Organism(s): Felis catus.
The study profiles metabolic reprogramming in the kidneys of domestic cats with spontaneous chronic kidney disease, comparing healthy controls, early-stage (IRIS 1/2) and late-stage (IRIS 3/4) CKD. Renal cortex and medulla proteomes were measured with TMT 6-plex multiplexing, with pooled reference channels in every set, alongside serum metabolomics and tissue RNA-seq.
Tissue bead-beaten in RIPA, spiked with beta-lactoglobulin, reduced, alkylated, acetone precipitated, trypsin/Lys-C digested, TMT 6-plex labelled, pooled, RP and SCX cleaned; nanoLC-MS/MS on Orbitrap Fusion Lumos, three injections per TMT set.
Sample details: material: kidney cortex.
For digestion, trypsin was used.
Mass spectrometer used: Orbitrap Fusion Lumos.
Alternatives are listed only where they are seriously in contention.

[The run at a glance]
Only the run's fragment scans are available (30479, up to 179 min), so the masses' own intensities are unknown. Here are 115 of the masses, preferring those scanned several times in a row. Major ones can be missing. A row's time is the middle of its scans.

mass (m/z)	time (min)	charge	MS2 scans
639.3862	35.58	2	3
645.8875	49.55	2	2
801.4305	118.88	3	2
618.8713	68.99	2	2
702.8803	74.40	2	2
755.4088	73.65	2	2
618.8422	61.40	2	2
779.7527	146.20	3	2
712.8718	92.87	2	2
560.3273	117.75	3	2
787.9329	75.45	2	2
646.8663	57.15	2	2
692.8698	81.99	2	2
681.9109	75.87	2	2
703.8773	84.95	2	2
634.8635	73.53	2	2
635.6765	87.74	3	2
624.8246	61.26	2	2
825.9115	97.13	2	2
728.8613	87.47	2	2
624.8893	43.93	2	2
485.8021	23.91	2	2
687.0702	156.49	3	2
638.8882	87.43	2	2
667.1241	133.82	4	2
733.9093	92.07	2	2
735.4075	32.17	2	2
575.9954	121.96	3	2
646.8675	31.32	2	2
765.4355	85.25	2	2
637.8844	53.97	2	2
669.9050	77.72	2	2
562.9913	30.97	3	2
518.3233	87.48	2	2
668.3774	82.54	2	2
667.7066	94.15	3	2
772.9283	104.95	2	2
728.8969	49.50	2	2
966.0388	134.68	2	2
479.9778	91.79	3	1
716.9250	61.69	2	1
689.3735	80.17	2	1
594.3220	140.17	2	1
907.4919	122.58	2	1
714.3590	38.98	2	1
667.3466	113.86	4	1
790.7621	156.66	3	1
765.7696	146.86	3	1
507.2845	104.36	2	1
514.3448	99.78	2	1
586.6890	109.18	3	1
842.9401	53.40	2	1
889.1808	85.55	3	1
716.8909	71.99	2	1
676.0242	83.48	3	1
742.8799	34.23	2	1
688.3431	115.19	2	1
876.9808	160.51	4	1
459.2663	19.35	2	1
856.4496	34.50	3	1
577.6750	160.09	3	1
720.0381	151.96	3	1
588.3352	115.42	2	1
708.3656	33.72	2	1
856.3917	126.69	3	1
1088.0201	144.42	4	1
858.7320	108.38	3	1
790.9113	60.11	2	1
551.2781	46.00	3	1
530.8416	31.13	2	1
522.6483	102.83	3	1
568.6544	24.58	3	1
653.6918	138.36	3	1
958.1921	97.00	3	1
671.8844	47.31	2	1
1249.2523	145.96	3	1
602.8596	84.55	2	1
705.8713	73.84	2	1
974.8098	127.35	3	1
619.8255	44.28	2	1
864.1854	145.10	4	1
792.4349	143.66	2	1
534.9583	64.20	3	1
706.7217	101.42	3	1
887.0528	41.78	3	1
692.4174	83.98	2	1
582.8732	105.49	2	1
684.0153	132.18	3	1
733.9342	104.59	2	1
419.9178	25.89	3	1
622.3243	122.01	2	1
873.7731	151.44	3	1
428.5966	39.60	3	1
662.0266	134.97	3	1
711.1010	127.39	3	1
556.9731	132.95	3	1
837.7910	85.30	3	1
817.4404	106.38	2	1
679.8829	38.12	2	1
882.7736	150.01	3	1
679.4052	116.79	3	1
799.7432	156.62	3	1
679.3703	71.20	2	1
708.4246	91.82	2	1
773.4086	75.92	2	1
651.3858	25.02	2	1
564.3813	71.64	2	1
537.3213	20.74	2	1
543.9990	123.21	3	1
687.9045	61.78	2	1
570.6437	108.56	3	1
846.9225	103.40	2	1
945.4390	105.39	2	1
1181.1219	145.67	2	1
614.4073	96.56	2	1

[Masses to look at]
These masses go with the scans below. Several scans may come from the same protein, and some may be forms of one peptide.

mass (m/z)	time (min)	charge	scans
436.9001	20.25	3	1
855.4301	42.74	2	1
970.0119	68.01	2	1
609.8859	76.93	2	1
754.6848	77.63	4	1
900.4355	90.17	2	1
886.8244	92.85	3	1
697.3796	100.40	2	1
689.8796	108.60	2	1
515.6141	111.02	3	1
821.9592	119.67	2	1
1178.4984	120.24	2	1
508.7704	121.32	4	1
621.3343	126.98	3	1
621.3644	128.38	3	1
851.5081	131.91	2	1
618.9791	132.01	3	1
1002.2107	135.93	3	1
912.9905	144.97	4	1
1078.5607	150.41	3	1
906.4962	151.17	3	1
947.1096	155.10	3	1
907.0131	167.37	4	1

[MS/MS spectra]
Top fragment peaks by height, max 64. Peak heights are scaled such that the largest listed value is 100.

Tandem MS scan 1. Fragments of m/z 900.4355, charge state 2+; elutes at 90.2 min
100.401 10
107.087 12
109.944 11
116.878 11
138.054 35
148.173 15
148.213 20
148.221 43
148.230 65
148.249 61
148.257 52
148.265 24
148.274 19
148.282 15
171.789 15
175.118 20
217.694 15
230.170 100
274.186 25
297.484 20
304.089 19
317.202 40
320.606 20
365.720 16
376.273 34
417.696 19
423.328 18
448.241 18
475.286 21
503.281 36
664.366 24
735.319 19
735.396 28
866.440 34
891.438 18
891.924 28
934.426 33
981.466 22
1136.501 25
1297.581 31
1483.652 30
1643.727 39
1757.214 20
Annotated peaks: y1 at 376.273 | y3 at 664.366 | y4 at 735.396 | y5 at 866.440 | y6 at 981.466 | y9 at 1297.581 | y10 at 1483.652 | b1 at 317.202 | b2 at 503.281 | b6 at 934.426 | b8 at 1136.501 | a2 at 475.286 | prec-H2O 2+ at 891.438 | prec-NH3 2+ at 891.924 | cleaved tag at 230.170
Best candidate: (tmt)-SWMNADMAC(cam)QK(tmt), confident, 99%
From: C-type lectin domain-containing protein (LOC101081885, A0ABI7VYN0)

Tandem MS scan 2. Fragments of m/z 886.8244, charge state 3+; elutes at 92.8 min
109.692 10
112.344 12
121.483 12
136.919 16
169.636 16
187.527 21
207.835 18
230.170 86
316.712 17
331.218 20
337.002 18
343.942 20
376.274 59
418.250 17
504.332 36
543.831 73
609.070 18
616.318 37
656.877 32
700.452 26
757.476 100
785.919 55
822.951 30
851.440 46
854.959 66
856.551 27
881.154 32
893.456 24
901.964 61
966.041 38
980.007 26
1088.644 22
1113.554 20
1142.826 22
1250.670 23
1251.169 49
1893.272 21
Annotated peaks: y1 at 376.274 | y2 at 504.332 | y4 at 700.452 | y5 at 757.476 | y6 at 856.551 | b4 at 616.318 | b6 2+ at 543.831 | b8 2+ at 656.877 | b10 2+ at 785.919 | b11 2+ at 851.440 | b12 2+ at 901.964 | b14 2+ at 980.007 | b12-NH3 2+ at 893.456 | a1 at 331.218 | prec-NH3 3+ at 881.154 | cleaved tag at 230.170
Best candidate: (tmt)-EAGELK(tmt)PEEEMTVGPVQK(tmt), confident, 99%
From: Coatomer subunit beta (COPB1, A0ABI7YM31)

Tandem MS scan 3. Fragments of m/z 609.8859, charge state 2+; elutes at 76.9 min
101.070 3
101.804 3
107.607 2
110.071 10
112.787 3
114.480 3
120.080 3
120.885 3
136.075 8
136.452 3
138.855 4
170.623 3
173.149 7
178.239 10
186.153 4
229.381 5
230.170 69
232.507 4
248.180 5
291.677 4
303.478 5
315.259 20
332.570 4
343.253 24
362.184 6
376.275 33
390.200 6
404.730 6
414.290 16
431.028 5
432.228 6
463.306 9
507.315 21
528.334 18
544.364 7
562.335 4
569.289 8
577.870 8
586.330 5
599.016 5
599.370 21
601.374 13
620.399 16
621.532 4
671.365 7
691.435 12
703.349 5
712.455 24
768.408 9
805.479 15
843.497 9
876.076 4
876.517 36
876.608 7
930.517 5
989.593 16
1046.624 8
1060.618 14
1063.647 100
Annotated peaks: y1 at 376.275 | y2 at 507.315 | y3 at 620.399 | y4 at 691.435 | y5 at 805.479 | y6 at 876.517 | b1 at 343.253 | b2 at 414.290 | b3 at 528.334 | b4 at 599.370 | b5 at 712.455 | b6 at 843.497 | a1 at 315.259 | prec-NH3 2+ at 601.374 | cleaved tag at 230.170
Best candidate: (tmt)-IANAIMK(tmt), confident, 99%
From: Fumarate hydratase, mitochondrial (FH, A0ABI7WHS5)

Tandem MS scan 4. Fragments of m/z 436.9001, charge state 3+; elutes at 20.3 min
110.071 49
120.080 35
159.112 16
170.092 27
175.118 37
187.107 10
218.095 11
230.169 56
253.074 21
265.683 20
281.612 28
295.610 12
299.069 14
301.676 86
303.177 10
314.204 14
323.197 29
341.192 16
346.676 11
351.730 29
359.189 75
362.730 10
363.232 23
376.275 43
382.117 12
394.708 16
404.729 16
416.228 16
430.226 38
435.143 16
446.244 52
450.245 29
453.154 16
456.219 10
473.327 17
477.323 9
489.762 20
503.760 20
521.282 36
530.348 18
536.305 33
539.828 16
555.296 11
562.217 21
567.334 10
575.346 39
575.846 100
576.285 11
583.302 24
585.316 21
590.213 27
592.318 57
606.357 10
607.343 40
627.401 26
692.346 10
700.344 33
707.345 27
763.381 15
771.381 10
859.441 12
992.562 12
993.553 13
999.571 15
Annotated peaks: y1 at 175.118 | y2 at 303.177 | y3 at 450.245 | y4 at 521.282 | y5 at 592.318 | y6 at 707.345 | b3 2+ at 301.676 | b4 2+ at 359.189 | b5 2+ at 394.708 | b6 at 859.441 | b6 2+ at 430.226 | b7 2+ at 503.760 | b3-NH3 at 585.316 | b4-NH3 at 700.344 | b5-NH3 at 771.381 | F immonium at 120.080 | cleaved tag at 230.169
Best candidate: (tmt)-RTDDAAFQR, confident, 99%
From: Protein S100 (S100A4, A0ABI7WR36)

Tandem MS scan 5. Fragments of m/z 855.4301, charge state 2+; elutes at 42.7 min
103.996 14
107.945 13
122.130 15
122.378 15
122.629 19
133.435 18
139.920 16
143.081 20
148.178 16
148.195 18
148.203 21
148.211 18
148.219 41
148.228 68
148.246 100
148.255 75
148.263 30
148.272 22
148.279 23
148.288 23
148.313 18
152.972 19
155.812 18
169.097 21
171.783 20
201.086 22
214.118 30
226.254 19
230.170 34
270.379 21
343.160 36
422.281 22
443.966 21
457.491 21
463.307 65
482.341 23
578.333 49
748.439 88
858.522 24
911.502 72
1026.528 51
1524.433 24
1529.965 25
Annotated peaks: y2 at 463.307 | y3 at 578.333 | y5 at 748.439 | y6 at 911.502 | y7 at 1026.528 | b2 at 143.081 | b3 at 214.118 | b4 at 343.160 | cleaved tag at 230.170
Best candidate: AAAEVNQDYGLDSK(tmt), confident, 99%
From: Fumarate hydratase, mitochondrial (FH, A0ABI7WHS5)

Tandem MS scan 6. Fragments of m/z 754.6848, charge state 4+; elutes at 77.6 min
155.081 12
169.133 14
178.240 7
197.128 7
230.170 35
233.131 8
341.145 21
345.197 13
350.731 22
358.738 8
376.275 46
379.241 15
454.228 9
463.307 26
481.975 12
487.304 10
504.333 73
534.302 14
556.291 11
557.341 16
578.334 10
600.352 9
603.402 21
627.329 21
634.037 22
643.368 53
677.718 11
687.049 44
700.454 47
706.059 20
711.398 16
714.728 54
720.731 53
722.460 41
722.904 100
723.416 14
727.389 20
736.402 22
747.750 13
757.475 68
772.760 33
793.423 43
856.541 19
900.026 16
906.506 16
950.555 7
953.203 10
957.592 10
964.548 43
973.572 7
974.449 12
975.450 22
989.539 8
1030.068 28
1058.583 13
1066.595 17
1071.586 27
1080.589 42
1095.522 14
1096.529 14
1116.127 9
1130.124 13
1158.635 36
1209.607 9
Against scan 2, this peptide measures about 357.26 Da heavier. The peaks in common include scan 2's y1, y2, y4, y5 and y6. Shifted by that mass, divided by the ion's charge: scan 2's b4 to 973.572 (b5 here), b6 2+ to 722.460 (b7 2+ here), b10 2+ to 964.548 (b11 2+ here), b11 2+ to 1030.068 (b12 2+ here), b12 2+ to 1080.589 (b13 2+ here).
Annotated peaks: y1 at 376.275 | y2 at 504.333 | y3 at 603.402 | y4 at 700.454 | y4 2+ at 350.731 | y5 at 757.475 | y5 2+ at 379.241 | y6 at 856.541 | y7 at 957.592 | b2 2+ at 358.738 | b5 at 973.572 | b7 2+ at 722.460 | b7 3+ at 481.975 | b9 3+ at 557.341 | b10 2+ at 900.026 | b10 3+ at 600.352 | b11 2+ at 964.548 | b11 3+ at 643.368 | b12 2+ at 1030.068 | b12 3+ at 687.049 | b13 2+ at 1080.589 | b13 3+ at 720.731 | b14 2+ at 1130.124 | b15 2+ at 1158.635 | b15 3+ at 772.760 | y2-NH3 at 487.304 | internal GP at 155.081 | internal PV-CO at 169.133 | internal PV at 197.128 | cleaved tag at 230.170
Best candidate: (tmt)-K(tmt)EAGELK(tmt)PEEEMTVGPVQK(tmt), confident, 99%
From: Coatomer subunit beta (COPB1, A0ABI7YM31)

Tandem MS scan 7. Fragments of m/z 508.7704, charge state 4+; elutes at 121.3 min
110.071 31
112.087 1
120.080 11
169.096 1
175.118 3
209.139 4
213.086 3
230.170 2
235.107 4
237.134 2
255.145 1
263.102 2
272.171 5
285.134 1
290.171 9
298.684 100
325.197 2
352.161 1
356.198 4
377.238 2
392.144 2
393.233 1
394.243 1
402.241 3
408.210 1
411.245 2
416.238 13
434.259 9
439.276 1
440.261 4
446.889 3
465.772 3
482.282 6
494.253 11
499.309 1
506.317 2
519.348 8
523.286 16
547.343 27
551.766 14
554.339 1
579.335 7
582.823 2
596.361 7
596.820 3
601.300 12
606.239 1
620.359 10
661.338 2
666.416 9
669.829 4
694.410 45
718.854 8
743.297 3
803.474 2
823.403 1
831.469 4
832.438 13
Annotated peaks: y1 at 175.118 | y2 at 272.171 | y4 at 499.309 | y5 at 596.361 | y5 2+ at 298.684 | y6 2+ at 356.198 | y8 2+ at 494.253 | y9 2+ at 551.766 | y10 2+ at 601.300 | y11 2+ at 669.829 | y11 3+ at 446.889 | b1 at 377.238 | b2 at 434.259 | b3 at 547.343 | b4 at 694.410 | b5 at 831.469 | b5 2+ at 416.238 | b6 2+ at 465.772 | b7 2+ at 523.286 | b8 2+ at 596.820 | b9 2+ at 661.338 | b10 2+ at 718.854 | y2-NH3 at 255.145 | y3-NH3 at 411.245 | y4-NH3 at 482.282 | y5-NH3 at 579.335 | y5-NH3 2+ at 290.171 | y7-NH3 at 823.403 | a3 at 519.348 | a4 at 666.416 | a5 at 803.474 | internal PA at 169.096 | internal HV-CO at 209.139 | internal DP at 213.086 | internal DF-CO at 235.107 | internal HV at 237.134 | internal DF at 263.102 | internal FH at 285.134 | internal PAR at 325.197 | internal HVD at 352.161 | internal DFE at 392.144 | H immonium at 110.071 | R-NH3 immonium at 112.087 | F immonium at 120.080 | cleaved tag at 230.170
Best candidate: (tmt)-FGLFHVDFEDPARPR, confident, 99%
From: Glucosylceramidase beta 3 (gene/pseudogene) (GBA3, A0ABI7ZGT9)

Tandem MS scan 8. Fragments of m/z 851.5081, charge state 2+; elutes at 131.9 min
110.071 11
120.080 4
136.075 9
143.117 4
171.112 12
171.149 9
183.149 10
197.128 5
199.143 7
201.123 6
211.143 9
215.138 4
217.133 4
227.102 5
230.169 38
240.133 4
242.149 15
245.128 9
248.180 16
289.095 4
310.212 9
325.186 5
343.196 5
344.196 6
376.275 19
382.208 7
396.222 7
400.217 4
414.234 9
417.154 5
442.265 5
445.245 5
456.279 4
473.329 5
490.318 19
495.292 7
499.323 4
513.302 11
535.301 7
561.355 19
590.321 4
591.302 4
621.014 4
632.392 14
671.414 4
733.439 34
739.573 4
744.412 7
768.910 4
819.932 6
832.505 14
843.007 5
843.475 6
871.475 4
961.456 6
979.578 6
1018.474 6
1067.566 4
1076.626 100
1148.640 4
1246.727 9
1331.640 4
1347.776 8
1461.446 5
Annotated peaks: y1 at 376.275 | y2 at 490.318 | y3 at 561.355 | y4 at 632.392 | y5 at 733.439 | y6 at 832.505 | y7 at 979.578 | y8 at 1076.626 | y10 at 1246.727 | y11 at 1347.776 | b2 at 171.112 | b3 at 242.149 | b5 at 456.279 | b6 at 513.302 | b6-H2O at 495.292 | a2 at 143.117 | internal LP-CO at 183.149 | internal LT-H2O at 197.128 | internal VT at 201.123 | internal LP at 211.143 | internal LT at 215.138 | internal PF-CO at 217.133 | internal PF at 245.128 | internal ALTG at 343.196 | internal PFV at 344.196 | internal PFVT at 445.245 | F immonium at 120.080 | cleaved tag at 230.169
Best candidate: VAALTGLPFVTAANK(tmt), confident, 99%
From: Fumarate hydratase, mitochondrial (FH, A0ABI7WHS5)

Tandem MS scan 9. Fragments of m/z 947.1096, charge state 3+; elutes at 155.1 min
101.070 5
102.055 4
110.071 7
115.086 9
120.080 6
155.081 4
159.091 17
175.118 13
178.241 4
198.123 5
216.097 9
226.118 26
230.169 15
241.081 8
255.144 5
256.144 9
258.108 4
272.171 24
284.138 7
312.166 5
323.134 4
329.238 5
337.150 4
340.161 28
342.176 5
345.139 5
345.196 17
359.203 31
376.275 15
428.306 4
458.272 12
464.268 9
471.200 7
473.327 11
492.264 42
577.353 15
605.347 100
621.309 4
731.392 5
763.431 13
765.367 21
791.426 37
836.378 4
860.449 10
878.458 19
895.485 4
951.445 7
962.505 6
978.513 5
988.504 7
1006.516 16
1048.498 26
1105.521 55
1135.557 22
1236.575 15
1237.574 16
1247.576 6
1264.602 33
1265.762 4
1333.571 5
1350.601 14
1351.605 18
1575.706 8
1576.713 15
Annotated peaks: y1 at 175.118 | y2 at 272.171 | y3 at 359.203 | y4 at 458.272 | y6 at 765.367 | y7 at 951.445 | y8 at 1048.498 | y9 at 1105.521 | y11 at 1350.601 | y13 at 1575.706 | b1 at 345.196 | b2 at 492.264 | b3 at 605.347 | b4 at 791.426 | b5 at 878.458 | b6 at 1006.516 | b7 at 1135.557 | b8 at 1264.602 | y2-NH3 at 255.144 | y3-NH3 at 342.176 | y11-NH3 at 1333.571 | b5-H2O at 860.449 | b6-H2O at 988.504 | b8-NH3 at 1247.576 | a2 at 464.268 | a3 at 577.353 | a4 at 763.431 | internal GP at 155.081 | internal PQ-CO at 198.123 | internal SQ at 216.097 | internal PQ at 226.118 | internal PW-CO at 256.144 | internal QE at 258.108 | internal PW at 284.138 | internal PQN at 340.161 | internal SQE at 345.139 | internal PQNM at 471.200 | Q immonium at 101.070 | E immonium at 102.055 | F immonium at 120.080 | W immonium at 159.091 | cleaved tag at 230.169 | y11 isotope at 1351.605
Best candidate: (tmt)-DFIWSQEEPQNMGPWC(cam)FVSPR, confident, 98%
From: 2-oxoadipate dehydrogenase complex component E1 (DHTKD1, A0ABI7Y358)

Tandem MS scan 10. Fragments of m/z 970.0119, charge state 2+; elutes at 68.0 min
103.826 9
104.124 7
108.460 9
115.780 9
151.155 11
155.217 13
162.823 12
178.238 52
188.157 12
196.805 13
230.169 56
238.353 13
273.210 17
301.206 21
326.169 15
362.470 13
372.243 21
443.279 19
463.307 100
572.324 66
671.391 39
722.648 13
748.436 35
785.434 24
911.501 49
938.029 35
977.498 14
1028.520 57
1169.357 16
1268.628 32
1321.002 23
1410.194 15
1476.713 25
Relative to scan 5, this peptide measures about 229.16 Da heavier. Shared peaks include that scan's y2, y5 and y6. Shifted by that mass: that scan's b2 to 372.243, b3 to 443.279, b4 to 572.324.
Annotated peaks: y2 at 463.307 | y5 at 748.436 | y6 at 911.501 | y9 at 1268.628 | b1 at 301.206 | b2 at 372.243 | b3 at 443.279 | b4 at 572.324 | b5 at 671.391 | b6 at 785.434 | b8 at 1028.520 | b12 at 1476.713 | a1 at 273.210 | cleaved tag at 230.169
Best candidate: (tmt)-AAAEVNQDYGLDSK(tmt), confident, 99%
From: Fumarate hydratase, mitochondrial (FH, A0ABI7WHS5)

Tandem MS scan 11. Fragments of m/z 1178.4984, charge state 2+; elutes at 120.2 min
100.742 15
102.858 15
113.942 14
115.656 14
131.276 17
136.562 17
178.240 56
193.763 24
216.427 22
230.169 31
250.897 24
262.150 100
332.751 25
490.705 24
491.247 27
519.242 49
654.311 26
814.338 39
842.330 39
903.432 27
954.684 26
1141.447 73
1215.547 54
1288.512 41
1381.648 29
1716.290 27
Annotated peaks: y2 at 262.150 | y10 at 1215.547 | b2 at 519.242 | b4 at 842.330 | b7 at 1141.447 | b8 at 1288.512 | a2 at 491.247 | a3 at 654.311 | a4 at 814.338 | cleaved tag at 230.169
Best candidate: (tmt)-EC(cam)YC(cam)PSDFPSALYC(cam)DSR, probable, 90%
From: LRRNT domain-containing protein (PRELP, A0ABI7XYS0)

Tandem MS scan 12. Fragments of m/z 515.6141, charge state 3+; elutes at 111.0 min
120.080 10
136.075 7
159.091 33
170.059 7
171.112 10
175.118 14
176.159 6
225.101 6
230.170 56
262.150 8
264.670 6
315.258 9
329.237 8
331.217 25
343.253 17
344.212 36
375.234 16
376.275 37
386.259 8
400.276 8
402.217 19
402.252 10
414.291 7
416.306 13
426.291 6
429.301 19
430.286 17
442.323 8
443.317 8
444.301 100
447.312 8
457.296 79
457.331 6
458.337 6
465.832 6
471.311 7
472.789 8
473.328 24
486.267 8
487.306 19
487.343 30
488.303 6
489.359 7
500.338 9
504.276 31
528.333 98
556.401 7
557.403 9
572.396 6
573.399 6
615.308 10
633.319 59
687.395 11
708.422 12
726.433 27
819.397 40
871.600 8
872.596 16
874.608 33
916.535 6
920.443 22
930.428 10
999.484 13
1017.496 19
Annotated peaks: y1 at 175.118 | y2 at 262.150 | y3 at 375.234 | y4 at 504.276 | y5 at 633.319 | y6 at 819.397 | y7 at 920.443 | y8 at 1017.496 | b1 at 344.212 | b2 at 457.296 | b3 at 528.333 | b5 at 726.433 | y4-H2O at 486.267 | y5-H2O at 615.308 | y8-H2O at 999.484 | b5-H2O at 708.422 | a2 at 429.301 | a3 at 500.338 | W immonium at 159.091 | cleaved tag at 230.170
Best candidate: (tmt)-NLAPTWEELSR, confident, 99%
From: protein disulfide-isomerase (TXNDC5, A0ABI7XHH0)

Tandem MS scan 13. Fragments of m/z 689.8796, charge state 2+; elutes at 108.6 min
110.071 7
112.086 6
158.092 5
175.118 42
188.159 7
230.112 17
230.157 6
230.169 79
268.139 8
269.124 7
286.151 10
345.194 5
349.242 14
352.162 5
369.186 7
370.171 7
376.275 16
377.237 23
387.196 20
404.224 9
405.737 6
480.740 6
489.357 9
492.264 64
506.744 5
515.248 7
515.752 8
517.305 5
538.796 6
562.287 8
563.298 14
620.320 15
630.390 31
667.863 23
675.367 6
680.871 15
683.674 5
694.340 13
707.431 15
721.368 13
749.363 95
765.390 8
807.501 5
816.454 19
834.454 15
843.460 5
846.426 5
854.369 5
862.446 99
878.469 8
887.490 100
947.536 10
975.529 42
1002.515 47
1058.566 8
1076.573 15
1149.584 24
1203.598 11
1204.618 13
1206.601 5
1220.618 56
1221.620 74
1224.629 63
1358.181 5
Annotated peaks: y1 at 175.118 | y3 at 404.224 | y4 at 517.305 | y5 at 630.390 | y7 at 816.454 | y8 at 887.490 | y9 at 1002.515 | b1 at 377.237 | b2 at 492.264 | b3 at 563.298 | b4 at 620.320 | b5 at 749.363 | b6 at 862.446 | b7 at 975.529 | b8 at 1076.573 | y1-NH3 at 158.092 | y2-NH3 at 286.151 | y3-NH3 at 387.196 | b8-H2O at 1058.566 | a1 at 349.242 | a5 at 721.368 | a6 at 834.454 | a7 at 947.536 | prec-H2O 2+ at 680.871 | internal TQ at 230.112 | R-NH3 immonium at 112.086 | cleaved tag at 230.169
Best candidate: (tmt)-FDAGELITQR, confident, 99%
From: Prohibitin (PHB, A8WA76)

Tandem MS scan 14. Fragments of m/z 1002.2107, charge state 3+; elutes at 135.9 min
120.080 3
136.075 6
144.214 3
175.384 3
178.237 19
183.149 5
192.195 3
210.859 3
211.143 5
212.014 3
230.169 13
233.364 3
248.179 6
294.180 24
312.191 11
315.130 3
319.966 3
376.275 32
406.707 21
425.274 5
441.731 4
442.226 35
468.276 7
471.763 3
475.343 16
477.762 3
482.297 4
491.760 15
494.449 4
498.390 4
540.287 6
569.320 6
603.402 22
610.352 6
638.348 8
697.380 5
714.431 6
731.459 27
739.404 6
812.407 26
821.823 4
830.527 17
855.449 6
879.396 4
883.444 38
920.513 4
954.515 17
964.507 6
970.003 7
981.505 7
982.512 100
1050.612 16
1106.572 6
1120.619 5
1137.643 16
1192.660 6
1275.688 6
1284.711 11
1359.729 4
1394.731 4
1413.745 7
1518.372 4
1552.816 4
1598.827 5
Annotated peaks: y1 at 376.275 | y2 at 475.343 | y3 at 603.402 | y4 at 731.459 | y5 at 830.527 | y7 at 1050.612 | y8 at 1137.643 | y9 at 1284.711 | y10 at 1413.745 | y12 at 1598.827 | b2 at 468.276 | b3 at 569.320 | b4 at 697.380 | b5 at 812.407 | b5 2+ at 406.707 | b6 at 883.444 | b6 2+ at 442.226 | b7 at 982.512 | b7 2+ at 491.760 | b8 2+ at 540.287 | b9 at 1192.660 | y4-NH3 at 714.431 | y8-NH3 at 1120.619 | y15-H2O 2+ at 954.515 | b7-H2O at 964.507 | b10-H2O at 1275.688 | b10-H2O 2+ at 638.348 | a6 at 855.449 | internal PL-CO at 183.149 | internal PL at 211.143 | internal PLT-H2O at 294.180 | internal PLT at 312.191 | internal QDA at 315.130 | internal PLTL at 425.274 | internal PLTLG at 482.297 | internal PLTLGQ at 610.352 | F immonium at 120.080 | Y immonium at 136.075 | cleaved tag at 230.169
Best candidate: (tmt)-THTQDAVPLTLGQEFSGYVQQVK(tmt), confident, 99%
From: Fumarate hydratase, mitochondrial (FH, A0ABI7WHS5)

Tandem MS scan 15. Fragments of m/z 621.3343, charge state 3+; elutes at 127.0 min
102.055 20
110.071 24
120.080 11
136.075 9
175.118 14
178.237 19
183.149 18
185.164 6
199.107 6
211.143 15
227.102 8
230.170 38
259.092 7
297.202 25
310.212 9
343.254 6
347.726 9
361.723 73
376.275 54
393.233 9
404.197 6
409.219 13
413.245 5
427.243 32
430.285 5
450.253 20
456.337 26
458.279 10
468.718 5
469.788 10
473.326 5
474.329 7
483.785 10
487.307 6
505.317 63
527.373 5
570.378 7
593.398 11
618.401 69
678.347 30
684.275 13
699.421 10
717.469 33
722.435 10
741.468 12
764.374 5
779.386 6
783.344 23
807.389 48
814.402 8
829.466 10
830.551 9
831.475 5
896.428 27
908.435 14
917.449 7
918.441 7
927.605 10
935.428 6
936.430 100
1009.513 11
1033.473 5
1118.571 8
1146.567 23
Annotated peaks: y1 at 175.118 | y3 at 409.219 | y5 at 684.275 | y6 at 783.344 | y7 at 896.428 | y8 at 1009.513 | b1 at 343.254 | b2 at 456.337 | b3 at 593.398 | b3 2+ at 297.202 | b4 at 722.435 | b4 2+ at 361.723 | b5 2+ at 427.243 | b6 2+ at 483.785 | E immonium at 102.055 | H immonium at 110.071 | Y immonium at 136.075 | cleaved tag at 230.170
Best candidate: (tmt)-LLHEMILVC(cam)DAYR, confident, 99%
From: Coatomer subunit beta (COPB1, A0ABI7YM31)

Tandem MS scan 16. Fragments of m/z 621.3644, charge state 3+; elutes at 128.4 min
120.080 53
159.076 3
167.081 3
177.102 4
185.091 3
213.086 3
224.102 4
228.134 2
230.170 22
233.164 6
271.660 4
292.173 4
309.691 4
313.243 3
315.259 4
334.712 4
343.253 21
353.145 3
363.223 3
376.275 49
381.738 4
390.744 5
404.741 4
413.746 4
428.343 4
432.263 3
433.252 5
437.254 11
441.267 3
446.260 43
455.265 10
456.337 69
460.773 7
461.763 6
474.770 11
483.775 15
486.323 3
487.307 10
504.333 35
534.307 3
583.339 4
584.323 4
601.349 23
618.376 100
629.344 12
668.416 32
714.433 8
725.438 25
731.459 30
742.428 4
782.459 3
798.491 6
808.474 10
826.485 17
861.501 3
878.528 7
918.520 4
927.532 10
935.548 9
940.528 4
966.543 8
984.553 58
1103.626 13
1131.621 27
Annotated peaks: y1 at 376.275 | y2 at 504.333 | y3 at 618.376 | y3 2+ at 309.691 | y4 at 731.459 | y5 at 878.528 | y6 at 935.548 | b1 at 343.253 | b2 at 456.337 | b4 at 668.416 | b5 at 725.438 | b6 at 826.485 | b7 at 927.532 | b8 at 984.553 | b9 at 1131.621 | y2-H2O at 486.323 | y2-NH3 at 487.307 | y3-NH3 at 601.349 | y4-NH3 at 714.433 | y5-NH3 at 861.501 | y6-NH3 at 918.520 | b6-H2O at 808.474 | b8-H2O at 966.543 | a1 at 315.259 | a2 at 428.343 | a6 at 798.491 | a9 at 1103.626 | internal GT at 159.076 | internal PD-CO at 185.091 | internal PD at 213.086 | internal IN at 228.134 | F immonium at 120.080 | cleaved tag at 230.170
Best candidate: (tmt)-LLPDGTTGFINQK(tmt), confident, 99%
From: Glucosylceramidase beta 3 (gene/pseudogene) (GBA3, A0ABI7ZGT9)

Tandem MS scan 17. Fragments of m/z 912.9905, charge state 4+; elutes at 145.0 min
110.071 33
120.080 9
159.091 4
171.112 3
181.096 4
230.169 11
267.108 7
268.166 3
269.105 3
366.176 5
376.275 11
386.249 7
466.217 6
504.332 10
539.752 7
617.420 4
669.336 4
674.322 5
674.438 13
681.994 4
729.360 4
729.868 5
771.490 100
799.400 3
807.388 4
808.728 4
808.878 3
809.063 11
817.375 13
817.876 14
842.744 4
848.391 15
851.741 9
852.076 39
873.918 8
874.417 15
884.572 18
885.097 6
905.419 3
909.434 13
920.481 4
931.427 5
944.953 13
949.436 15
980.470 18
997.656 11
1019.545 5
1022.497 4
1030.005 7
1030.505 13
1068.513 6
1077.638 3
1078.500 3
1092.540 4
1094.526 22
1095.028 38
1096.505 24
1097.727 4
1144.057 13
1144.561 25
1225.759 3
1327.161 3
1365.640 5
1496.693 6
Annotated peaks: y1 at 376.275 | y2 at 504.332 | y3 at 617.420 | y4 at 674.438 | y5 at 771.490 | y5 2+ at 386.249 | y6 at 884.572 | y7 at 997.656 | y9 at 1225.759 | b6 at 848.391 | b7 at 949.436 | b8 at 1096.505 | b11 at 1365.640 | b12 at 1496.693 | b13 2+ at 817.375 | b14 2+ at 873.918 | b15 2+ at 909.434 | b16 2+ at 944.953 | b17 2+ at 980.470 | b18 2+ at 1030.005 | b19 2+ at 1094.526 | b20 2+ at 1144.057 | b21 3+ at 808.728 | b22 3+ at 851.741 | b7-H2O at 931.427 | b8-H2O at 1078.500 | a8 at 1068.513 | internal AV at 171.112 | internal HE at 267.108 | internal LPG at 268.166 | internal MH at 269.105 | internal EVH at 366.176 | H immonium at 110.071 | F immonium at 120.080 | cleaved tag at 230.169 | b21 3+ isotope at 809.063 | b13 2+ isotope at 817.876 | b14 2+ isotope at 874.417 | b18 2+ isotope at 1030.505 | b19 2+ isotope at 1095.028 | b20 2+ isotope at 1144.561
Best candidate: (tmt)-SQSSNDTFPTAMHIAAAVEVHEVLLPGLQK(tmt), confident, 99%
From: Fumarate hydratase, mitochondrial (FH, A0ABI7WHS5)

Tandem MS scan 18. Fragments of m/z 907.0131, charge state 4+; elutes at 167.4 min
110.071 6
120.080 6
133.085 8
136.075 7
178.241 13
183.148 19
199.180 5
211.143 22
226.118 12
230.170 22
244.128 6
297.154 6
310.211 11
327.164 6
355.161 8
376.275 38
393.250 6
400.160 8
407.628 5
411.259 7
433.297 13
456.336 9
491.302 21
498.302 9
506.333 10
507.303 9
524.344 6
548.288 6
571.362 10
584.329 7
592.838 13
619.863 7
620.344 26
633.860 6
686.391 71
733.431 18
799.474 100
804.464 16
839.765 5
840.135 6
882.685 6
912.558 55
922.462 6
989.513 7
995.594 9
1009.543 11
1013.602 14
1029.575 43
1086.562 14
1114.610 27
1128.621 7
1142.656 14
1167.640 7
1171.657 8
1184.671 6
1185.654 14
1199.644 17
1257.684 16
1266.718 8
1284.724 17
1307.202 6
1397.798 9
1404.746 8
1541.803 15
Annotated peaks: y1 at 376.275 | y2 at 491.302 | y3 at 620.344 | y4 at 733.431 | y5 at 804.464 | y7 at 1029.575 | y8 at 1142.656 | y9 at 1257.684 | y10 at 1404.746 | y11 at 1541.803 | y15 2+ at 1009.543 | y17 2+ at 1114.610 | b2 at 456.336 | b3 at 571.362 | b4 at 686.391 | b5 at 799.474 | b6 at 912.558 | b7 at 1013.602 | b8 at 1128.621 | b9 at 1185.654 | b10 at 1284.724 | b11 at 1397.798 | b19 2+ at 1184.671 | b7-H2O at 995.594 | b9-H2O at 1167.640 | b10-H2O at 1266.718 | internal IP-CO at 183.148 | internal IP at 211.143 | internal PQ at 226.118 | internal PQA at 297.154 | internal VIP at 310.211 | internal HFD at 400.160 | internal PIVT at 411.259 | internal PIVTL at 524.344 | H immonium at 110.071 | F immonium at 120.080 | Y immonium at 136.075 | cleaved tag at 230.170
Best candidate: (tmt)-IIDDLLTN(deam)GVIPIVTLYHFDLPQALEDK(tmt), probable, 85%; else (tmt)-IIDDLLTNGVIPIVTLYHFDLPQALEDK(tmt) selected as M+1, unlikely, 10%
A deamidated peptide is hard to tell from a heavier isotope of the unmodified one.
From: Glucosylceramidase beta 3 (gene/pseudogene) (GBA3, A0ABI7ZGT9)

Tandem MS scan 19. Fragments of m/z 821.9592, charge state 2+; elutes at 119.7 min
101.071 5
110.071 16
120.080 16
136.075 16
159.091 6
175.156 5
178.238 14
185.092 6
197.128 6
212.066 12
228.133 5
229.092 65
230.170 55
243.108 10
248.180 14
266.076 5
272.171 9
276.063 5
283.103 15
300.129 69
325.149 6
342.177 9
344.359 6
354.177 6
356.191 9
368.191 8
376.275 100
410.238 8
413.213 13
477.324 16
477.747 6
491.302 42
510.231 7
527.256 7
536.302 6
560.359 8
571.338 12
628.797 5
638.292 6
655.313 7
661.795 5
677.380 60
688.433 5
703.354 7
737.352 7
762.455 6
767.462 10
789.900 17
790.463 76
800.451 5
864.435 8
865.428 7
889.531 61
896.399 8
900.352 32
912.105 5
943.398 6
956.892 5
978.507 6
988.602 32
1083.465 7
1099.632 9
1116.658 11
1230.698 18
Annotated peaks: y1 at 376.275 | y2 at 491.302 | y3 at 677.380 | y4 at 790.463 | y5 at 889.531 | y6 at 988.602 | y7 at 1116.658 | y8 at 1230.698 | b2 at 229.092 | b3 at 300.129 | b4 at 413.213 | b5 at 527.256 | b6 at 655.313 | y7-NH3 at 1099.632 | b2-NH3 at 212.066 | b3-NH3 at 283.103 | b5-NH3 at 510.231 | b6-NH3 at 638.292 | b7-NH3 at 737.352 | internal LN at 228.133 | internal NQ at 243.108 | internal NQV at 342.177 | internal LNQ at 356.191 | Q immonium at 101.071 | W immonium at 159.091 | cleaved tag at 230.170
Best candidate: NNALNQVVLWDK(tmt), confident, 99%
From: Signal peptidase complex subunit 3 (SPCS3, A0ABI7VXF6)

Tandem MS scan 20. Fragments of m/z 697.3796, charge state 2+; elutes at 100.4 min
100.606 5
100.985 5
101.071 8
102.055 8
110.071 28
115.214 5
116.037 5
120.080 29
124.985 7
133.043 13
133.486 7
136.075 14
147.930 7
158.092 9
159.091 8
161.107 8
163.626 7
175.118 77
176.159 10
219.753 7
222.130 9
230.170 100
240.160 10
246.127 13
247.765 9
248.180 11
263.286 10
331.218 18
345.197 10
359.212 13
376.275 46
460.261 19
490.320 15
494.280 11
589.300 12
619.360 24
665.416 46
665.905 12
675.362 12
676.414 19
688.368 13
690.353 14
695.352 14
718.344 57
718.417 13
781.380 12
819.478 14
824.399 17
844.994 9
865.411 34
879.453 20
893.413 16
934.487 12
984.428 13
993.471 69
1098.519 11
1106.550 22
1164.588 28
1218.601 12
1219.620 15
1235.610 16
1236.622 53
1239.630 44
Annotated peaks: y1 at 175.118 | y5 at 676.414 | y7 at 934.487 | b1 at 331.218 | b2 at 460.261 | b3 at 589.300 | b4 at 718.344 | b5 at 865.411 | b6 at 993.471 | b7 at 1106.550 | b8 at 1219.620 | y1-NH3 at 158.092 | a4 at 690.353 | prec-H2O 2+ at 688.368 | Q immonium at 101.071 | E immonium at 102.055 | F immonium at 120.080 | cleaved tag at 230.170
Best candidate: (tmt)-TEEEFQLLR, confident, 99%
From: NLR family member X1 (NLRX1, A0ABI7XRU9)
Likely also present: (tmt)-TYSNEC(cam)LLC(cam)VENK(tmt) [z=3] - y1 at 376.275 | y2 at 490.320 | b2 at 494.280 | y3 at 619.360 | b4 at 695.352 | b5 at 824.399 | b6 at 984.428

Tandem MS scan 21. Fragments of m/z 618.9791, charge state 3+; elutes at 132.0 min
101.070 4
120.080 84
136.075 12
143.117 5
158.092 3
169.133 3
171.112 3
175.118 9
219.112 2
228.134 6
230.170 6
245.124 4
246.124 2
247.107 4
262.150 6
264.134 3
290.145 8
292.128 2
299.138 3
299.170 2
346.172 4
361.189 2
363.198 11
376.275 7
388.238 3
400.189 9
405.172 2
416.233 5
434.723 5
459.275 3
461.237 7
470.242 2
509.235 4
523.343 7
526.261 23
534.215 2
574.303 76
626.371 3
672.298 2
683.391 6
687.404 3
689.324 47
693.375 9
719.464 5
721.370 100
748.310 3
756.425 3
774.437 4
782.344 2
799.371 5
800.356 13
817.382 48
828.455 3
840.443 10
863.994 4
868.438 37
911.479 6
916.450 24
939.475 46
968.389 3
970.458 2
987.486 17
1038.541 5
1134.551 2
Annotated peaks: y1 at 175.118 | y2 at 262.150 | y3 at 363.198 | y4 at 526.261 | y5 at 689.324 | y6 at 817.382 | y7 at 916.450 | y8 at 987.486 | y9 at 1134.551 | b2 at 388.238 | b3 at 459.275 | b4 at 574.303 | b5 at 721.370 | b6 at 868.438 | b7 at 939.475 | b8 at 1038.541 | y1-NH3 at 158.092 | y2-NH3 at 245.124 | y3-NH3 at 346.172 | y4-NH3 at 509.235 | y5-NH3 at 672.298 | y6-H2O at 799.371 | y6-NH3 at 800.356 | y6-H2O 2+ at 400.189 | y8-NH3 at 970.458 | a5 at 693.375 | a6 at 840.443 | a7 at 911.479 | internal AV-CO at 143.117 | internal AV at 171.112 | internal FA at 219.112 | internal VQ at 228.134 | internal QY-CO at 264.134 | internal QY at 292.128 | internal AVQ at 299.170 | Q immonium at 101.070 | F immonium at 120.080 | Y immonium at 136.075 | cleaved tag at 230.170
Best candidate: (tmt)-GTADFFAVQYYTSR, confident, 99%
From: Glucosylceramidase beta 3 (gene/pseudogene) (GBA3, A0ABI7ZGT9)

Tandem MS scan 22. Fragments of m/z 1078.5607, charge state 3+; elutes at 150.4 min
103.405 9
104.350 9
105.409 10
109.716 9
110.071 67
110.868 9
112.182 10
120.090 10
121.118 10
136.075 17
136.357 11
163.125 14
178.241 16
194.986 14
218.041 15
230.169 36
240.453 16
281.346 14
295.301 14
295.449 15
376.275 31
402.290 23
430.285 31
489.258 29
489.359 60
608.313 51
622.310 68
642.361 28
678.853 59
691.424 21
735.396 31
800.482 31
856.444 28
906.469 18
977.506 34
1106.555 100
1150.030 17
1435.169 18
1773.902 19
Annotated peaks: y1 at 376.275 | y2 at 489.359 | y4 at 691.424 | b2 at 430.285 | b4 at 642.361 | b6 at 906.469 | b7 at 977.506 | b8 at 1106.555 | b9 2+ at 622.310 | b10 2+ at 678.853 | b11 2+ at 735.396 | b14 2+ at 856.444 | a2 at 402.290 | H immonium at 110.071 | Y immonium at 136.075 | cleaved tag at 230.169
Best candidate: (tmt)-SIPDTYAEHLIANGLMTEEEVSDIK(tmt), confident, 99%
From: 2-oxoadipate dehydrogenase complex component E1 (DHTKD1, A0ABI7Y358)

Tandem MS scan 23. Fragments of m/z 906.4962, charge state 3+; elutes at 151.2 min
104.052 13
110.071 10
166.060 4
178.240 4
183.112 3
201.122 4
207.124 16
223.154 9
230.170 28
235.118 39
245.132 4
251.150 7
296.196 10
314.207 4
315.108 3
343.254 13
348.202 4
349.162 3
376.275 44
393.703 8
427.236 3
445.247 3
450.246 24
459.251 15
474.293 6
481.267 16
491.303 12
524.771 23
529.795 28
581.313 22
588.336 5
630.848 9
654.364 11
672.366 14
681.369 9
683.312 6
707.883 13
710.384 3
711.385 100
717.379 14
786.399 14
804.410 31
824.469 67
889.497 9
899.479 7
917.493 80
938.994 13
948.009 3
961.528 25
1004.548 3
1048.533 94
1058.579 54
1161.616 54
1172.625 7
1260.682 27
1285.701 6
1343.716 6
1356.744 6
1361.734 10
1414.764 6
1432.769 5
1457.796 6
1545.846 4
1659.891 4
Annotated peaks: y1 at 376.275 | y2 at 491.303 | y3 at 654.364 | y4 at 711.385 | y5 at 824.469 | y6 at 961.528 | y6 2+ at 481.267 | y7 at 1058.579 | y7 2+ at 529.795 | y8 at 1172.625 | y9 at 1285.701 | y10 at 1356.744 | y11 at 1457.796 | b1 at 343.254 | b2 at 474.293 | b3 at 588.336 | b4 at 717.379 | b5 at 804.410 | b6 at 917.493 | b7 at 1048.533 | b8 at 1161.616 | b9 at 1260.682 | b10 at 1361.734 | b11 at 1432.769 | b12 at 1545.846 | b13 at 1659.891 | b5-H2O at 786.399 | b6-H2O at 899.479 | b10-H2O at 1343.716 | b11-H2O at 1414.764 | b15-NH3 2+ at 938.994 | a6 at 889.497 | internal SL-H2O at 183.112 | internal SL at 201.122 | internal PH-CO at 207.124 | internal HI-CO at 223.154 | internal PH at 235.118 | internal LM at 245.132 | internal HI at 251.150 | internal LVT-H2O at 296.196 | internal LVT at 314.207 | internal PHI at 348.202 | internal NPH at 349.162 | internal SLML at 445.247 | internal PHIGYD at 683.312 | M immonium at 104.052 | H immonium at 110.071 | cleaved tag at 230.170
Best candidate: (tmt)-LMNESLMLVTALNPHIGYDK(tmt), confident, 99%
From: Fumarate hydratase, mitochondrial (FH, A0ABI7WHS5)

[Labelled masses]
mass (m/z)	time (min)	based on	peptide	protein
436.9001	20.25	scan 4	(tmt)-RTDDAAFQR	S100A4
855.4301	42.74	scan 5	AAAEVNQDYGLDSK(tmt)	Fumarate hydratase, mitochondrial (A0ABI7WHS5)
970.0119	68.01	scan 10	(tmt)-AAAEVNQDYGLDSK(tmt)	Fumarate hydratase, mitochondrial (A0ABI7WHS5)
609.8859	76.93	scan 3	(tmt)-IANAIMK(tmt)	Fumarate hydratase, mitochondrial (A0ABI7WHS5)
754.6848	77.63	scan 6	(tmt)-K(tmt)EAGELK(tmt)PEEEMTVGPVQK(tmt)	COPB1
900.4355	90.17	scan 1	(tmt)-SWMNADMAC(cam)QK(tmt)	C-type lectin domain-containing protein (A0ABI7VYN0)
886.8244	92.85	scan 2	(tmt)-EAGELK(tmt)PEEEMTVGPVQK(tmt)	COPB1
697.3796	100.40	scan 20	(tmt)-TEEEFQLLR	NLRX1
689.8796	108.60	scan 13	(tmt)-FDAGELITQR	PHB
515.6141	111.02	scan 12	(tmt)-NLAPTWEELSR	TXNDC5
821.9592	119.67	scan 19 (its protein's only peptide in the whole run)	NNALNQVVLWDK(tmt)	SPCS3 (rests on one peptide)
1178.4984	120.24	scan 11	(tmt)-EC(cam)YC(cam)PSDFPSALYC(cam)DSR	PRELP
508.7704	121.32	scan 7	(tmt)-FGLFHVDFEDPARPR	GBA3
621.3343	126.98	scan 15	(tmt)-LLHEMILVC(cam)DAYR	COPB1
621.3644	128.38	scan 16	(tmt)-LLPDGTTGFINQK(tmt)	GBA3
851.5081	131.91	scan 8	VAALTGLPFVTAANK(tmt)	Fumarate hydratase, mitochondrial (A0ABI7WHS5)
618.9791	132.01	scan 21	(tmt)-GTADFFAVQYYTSR	GBA3
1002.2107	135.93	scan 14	(tmt)-THTQDAVPLTLGQEFSGYVQQVK(tmt)	Fumarate hydratase, mitochondrial (A0ABI7WHS5)
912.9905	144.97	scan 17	(tmt)-SQSSNDTFPTAMHIAAAVEVHEVLLPGLQK(tmt)	Fumarate hydratase, mitochondrial (A0ABI7WHS5)
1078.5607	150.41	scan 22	(tmt)-SIPDTYAEHLIANGLMTEEEVSDIK(tmt)	DHTKD1
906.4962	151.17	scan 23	(tmt)-LMNESLMLVTALNPHIGYDK(tmt)	Fumarate hydratase, mitochondrial (A0ABI7WHS5)
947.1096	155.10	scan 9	(tmt)-DFIWSQEEPQNMGPWC(cam)FVSPR	DHTKD1
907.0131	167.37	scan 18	(tmt)-IIDDLLTN(deam)GVIPIVTLYHFDLPQALEDK(tmt)	GBA3

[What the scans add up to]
- Scans 2, 6 and 15: 3 peptides of Coatomer subunit beta (COPB1, A0ABI7YM31). These scans cover residues 94-106 and 495-513 of its 953 residues.
- Scans 3, 5, 8, 10, 14, 17 and 23: 6 peptides of Fumarate hydratase, mitochondrial (FH, A0ABI7WHS5). These scans cover residues 124-144, 206-235, 256-278, 319-333 and 470-489 of its 532 residues.
- Scans 7, 16, 18 and 21: 4 peptides of Glucosylceramidase beta 3 (gene/pseudogene) (GBA3, A0ABI7ZGT9). These scans cover residues 83-95, 103-130, 299-312 and 433-447 of its 469 residues.
- Scans 9 and 22: 2 peptides of 2-oxoadipate dehydrogenase complex component E1 (DHTKD1, A0ABI7Y358). These scans cover residues 458-482 and 859-879 of its 920 residues.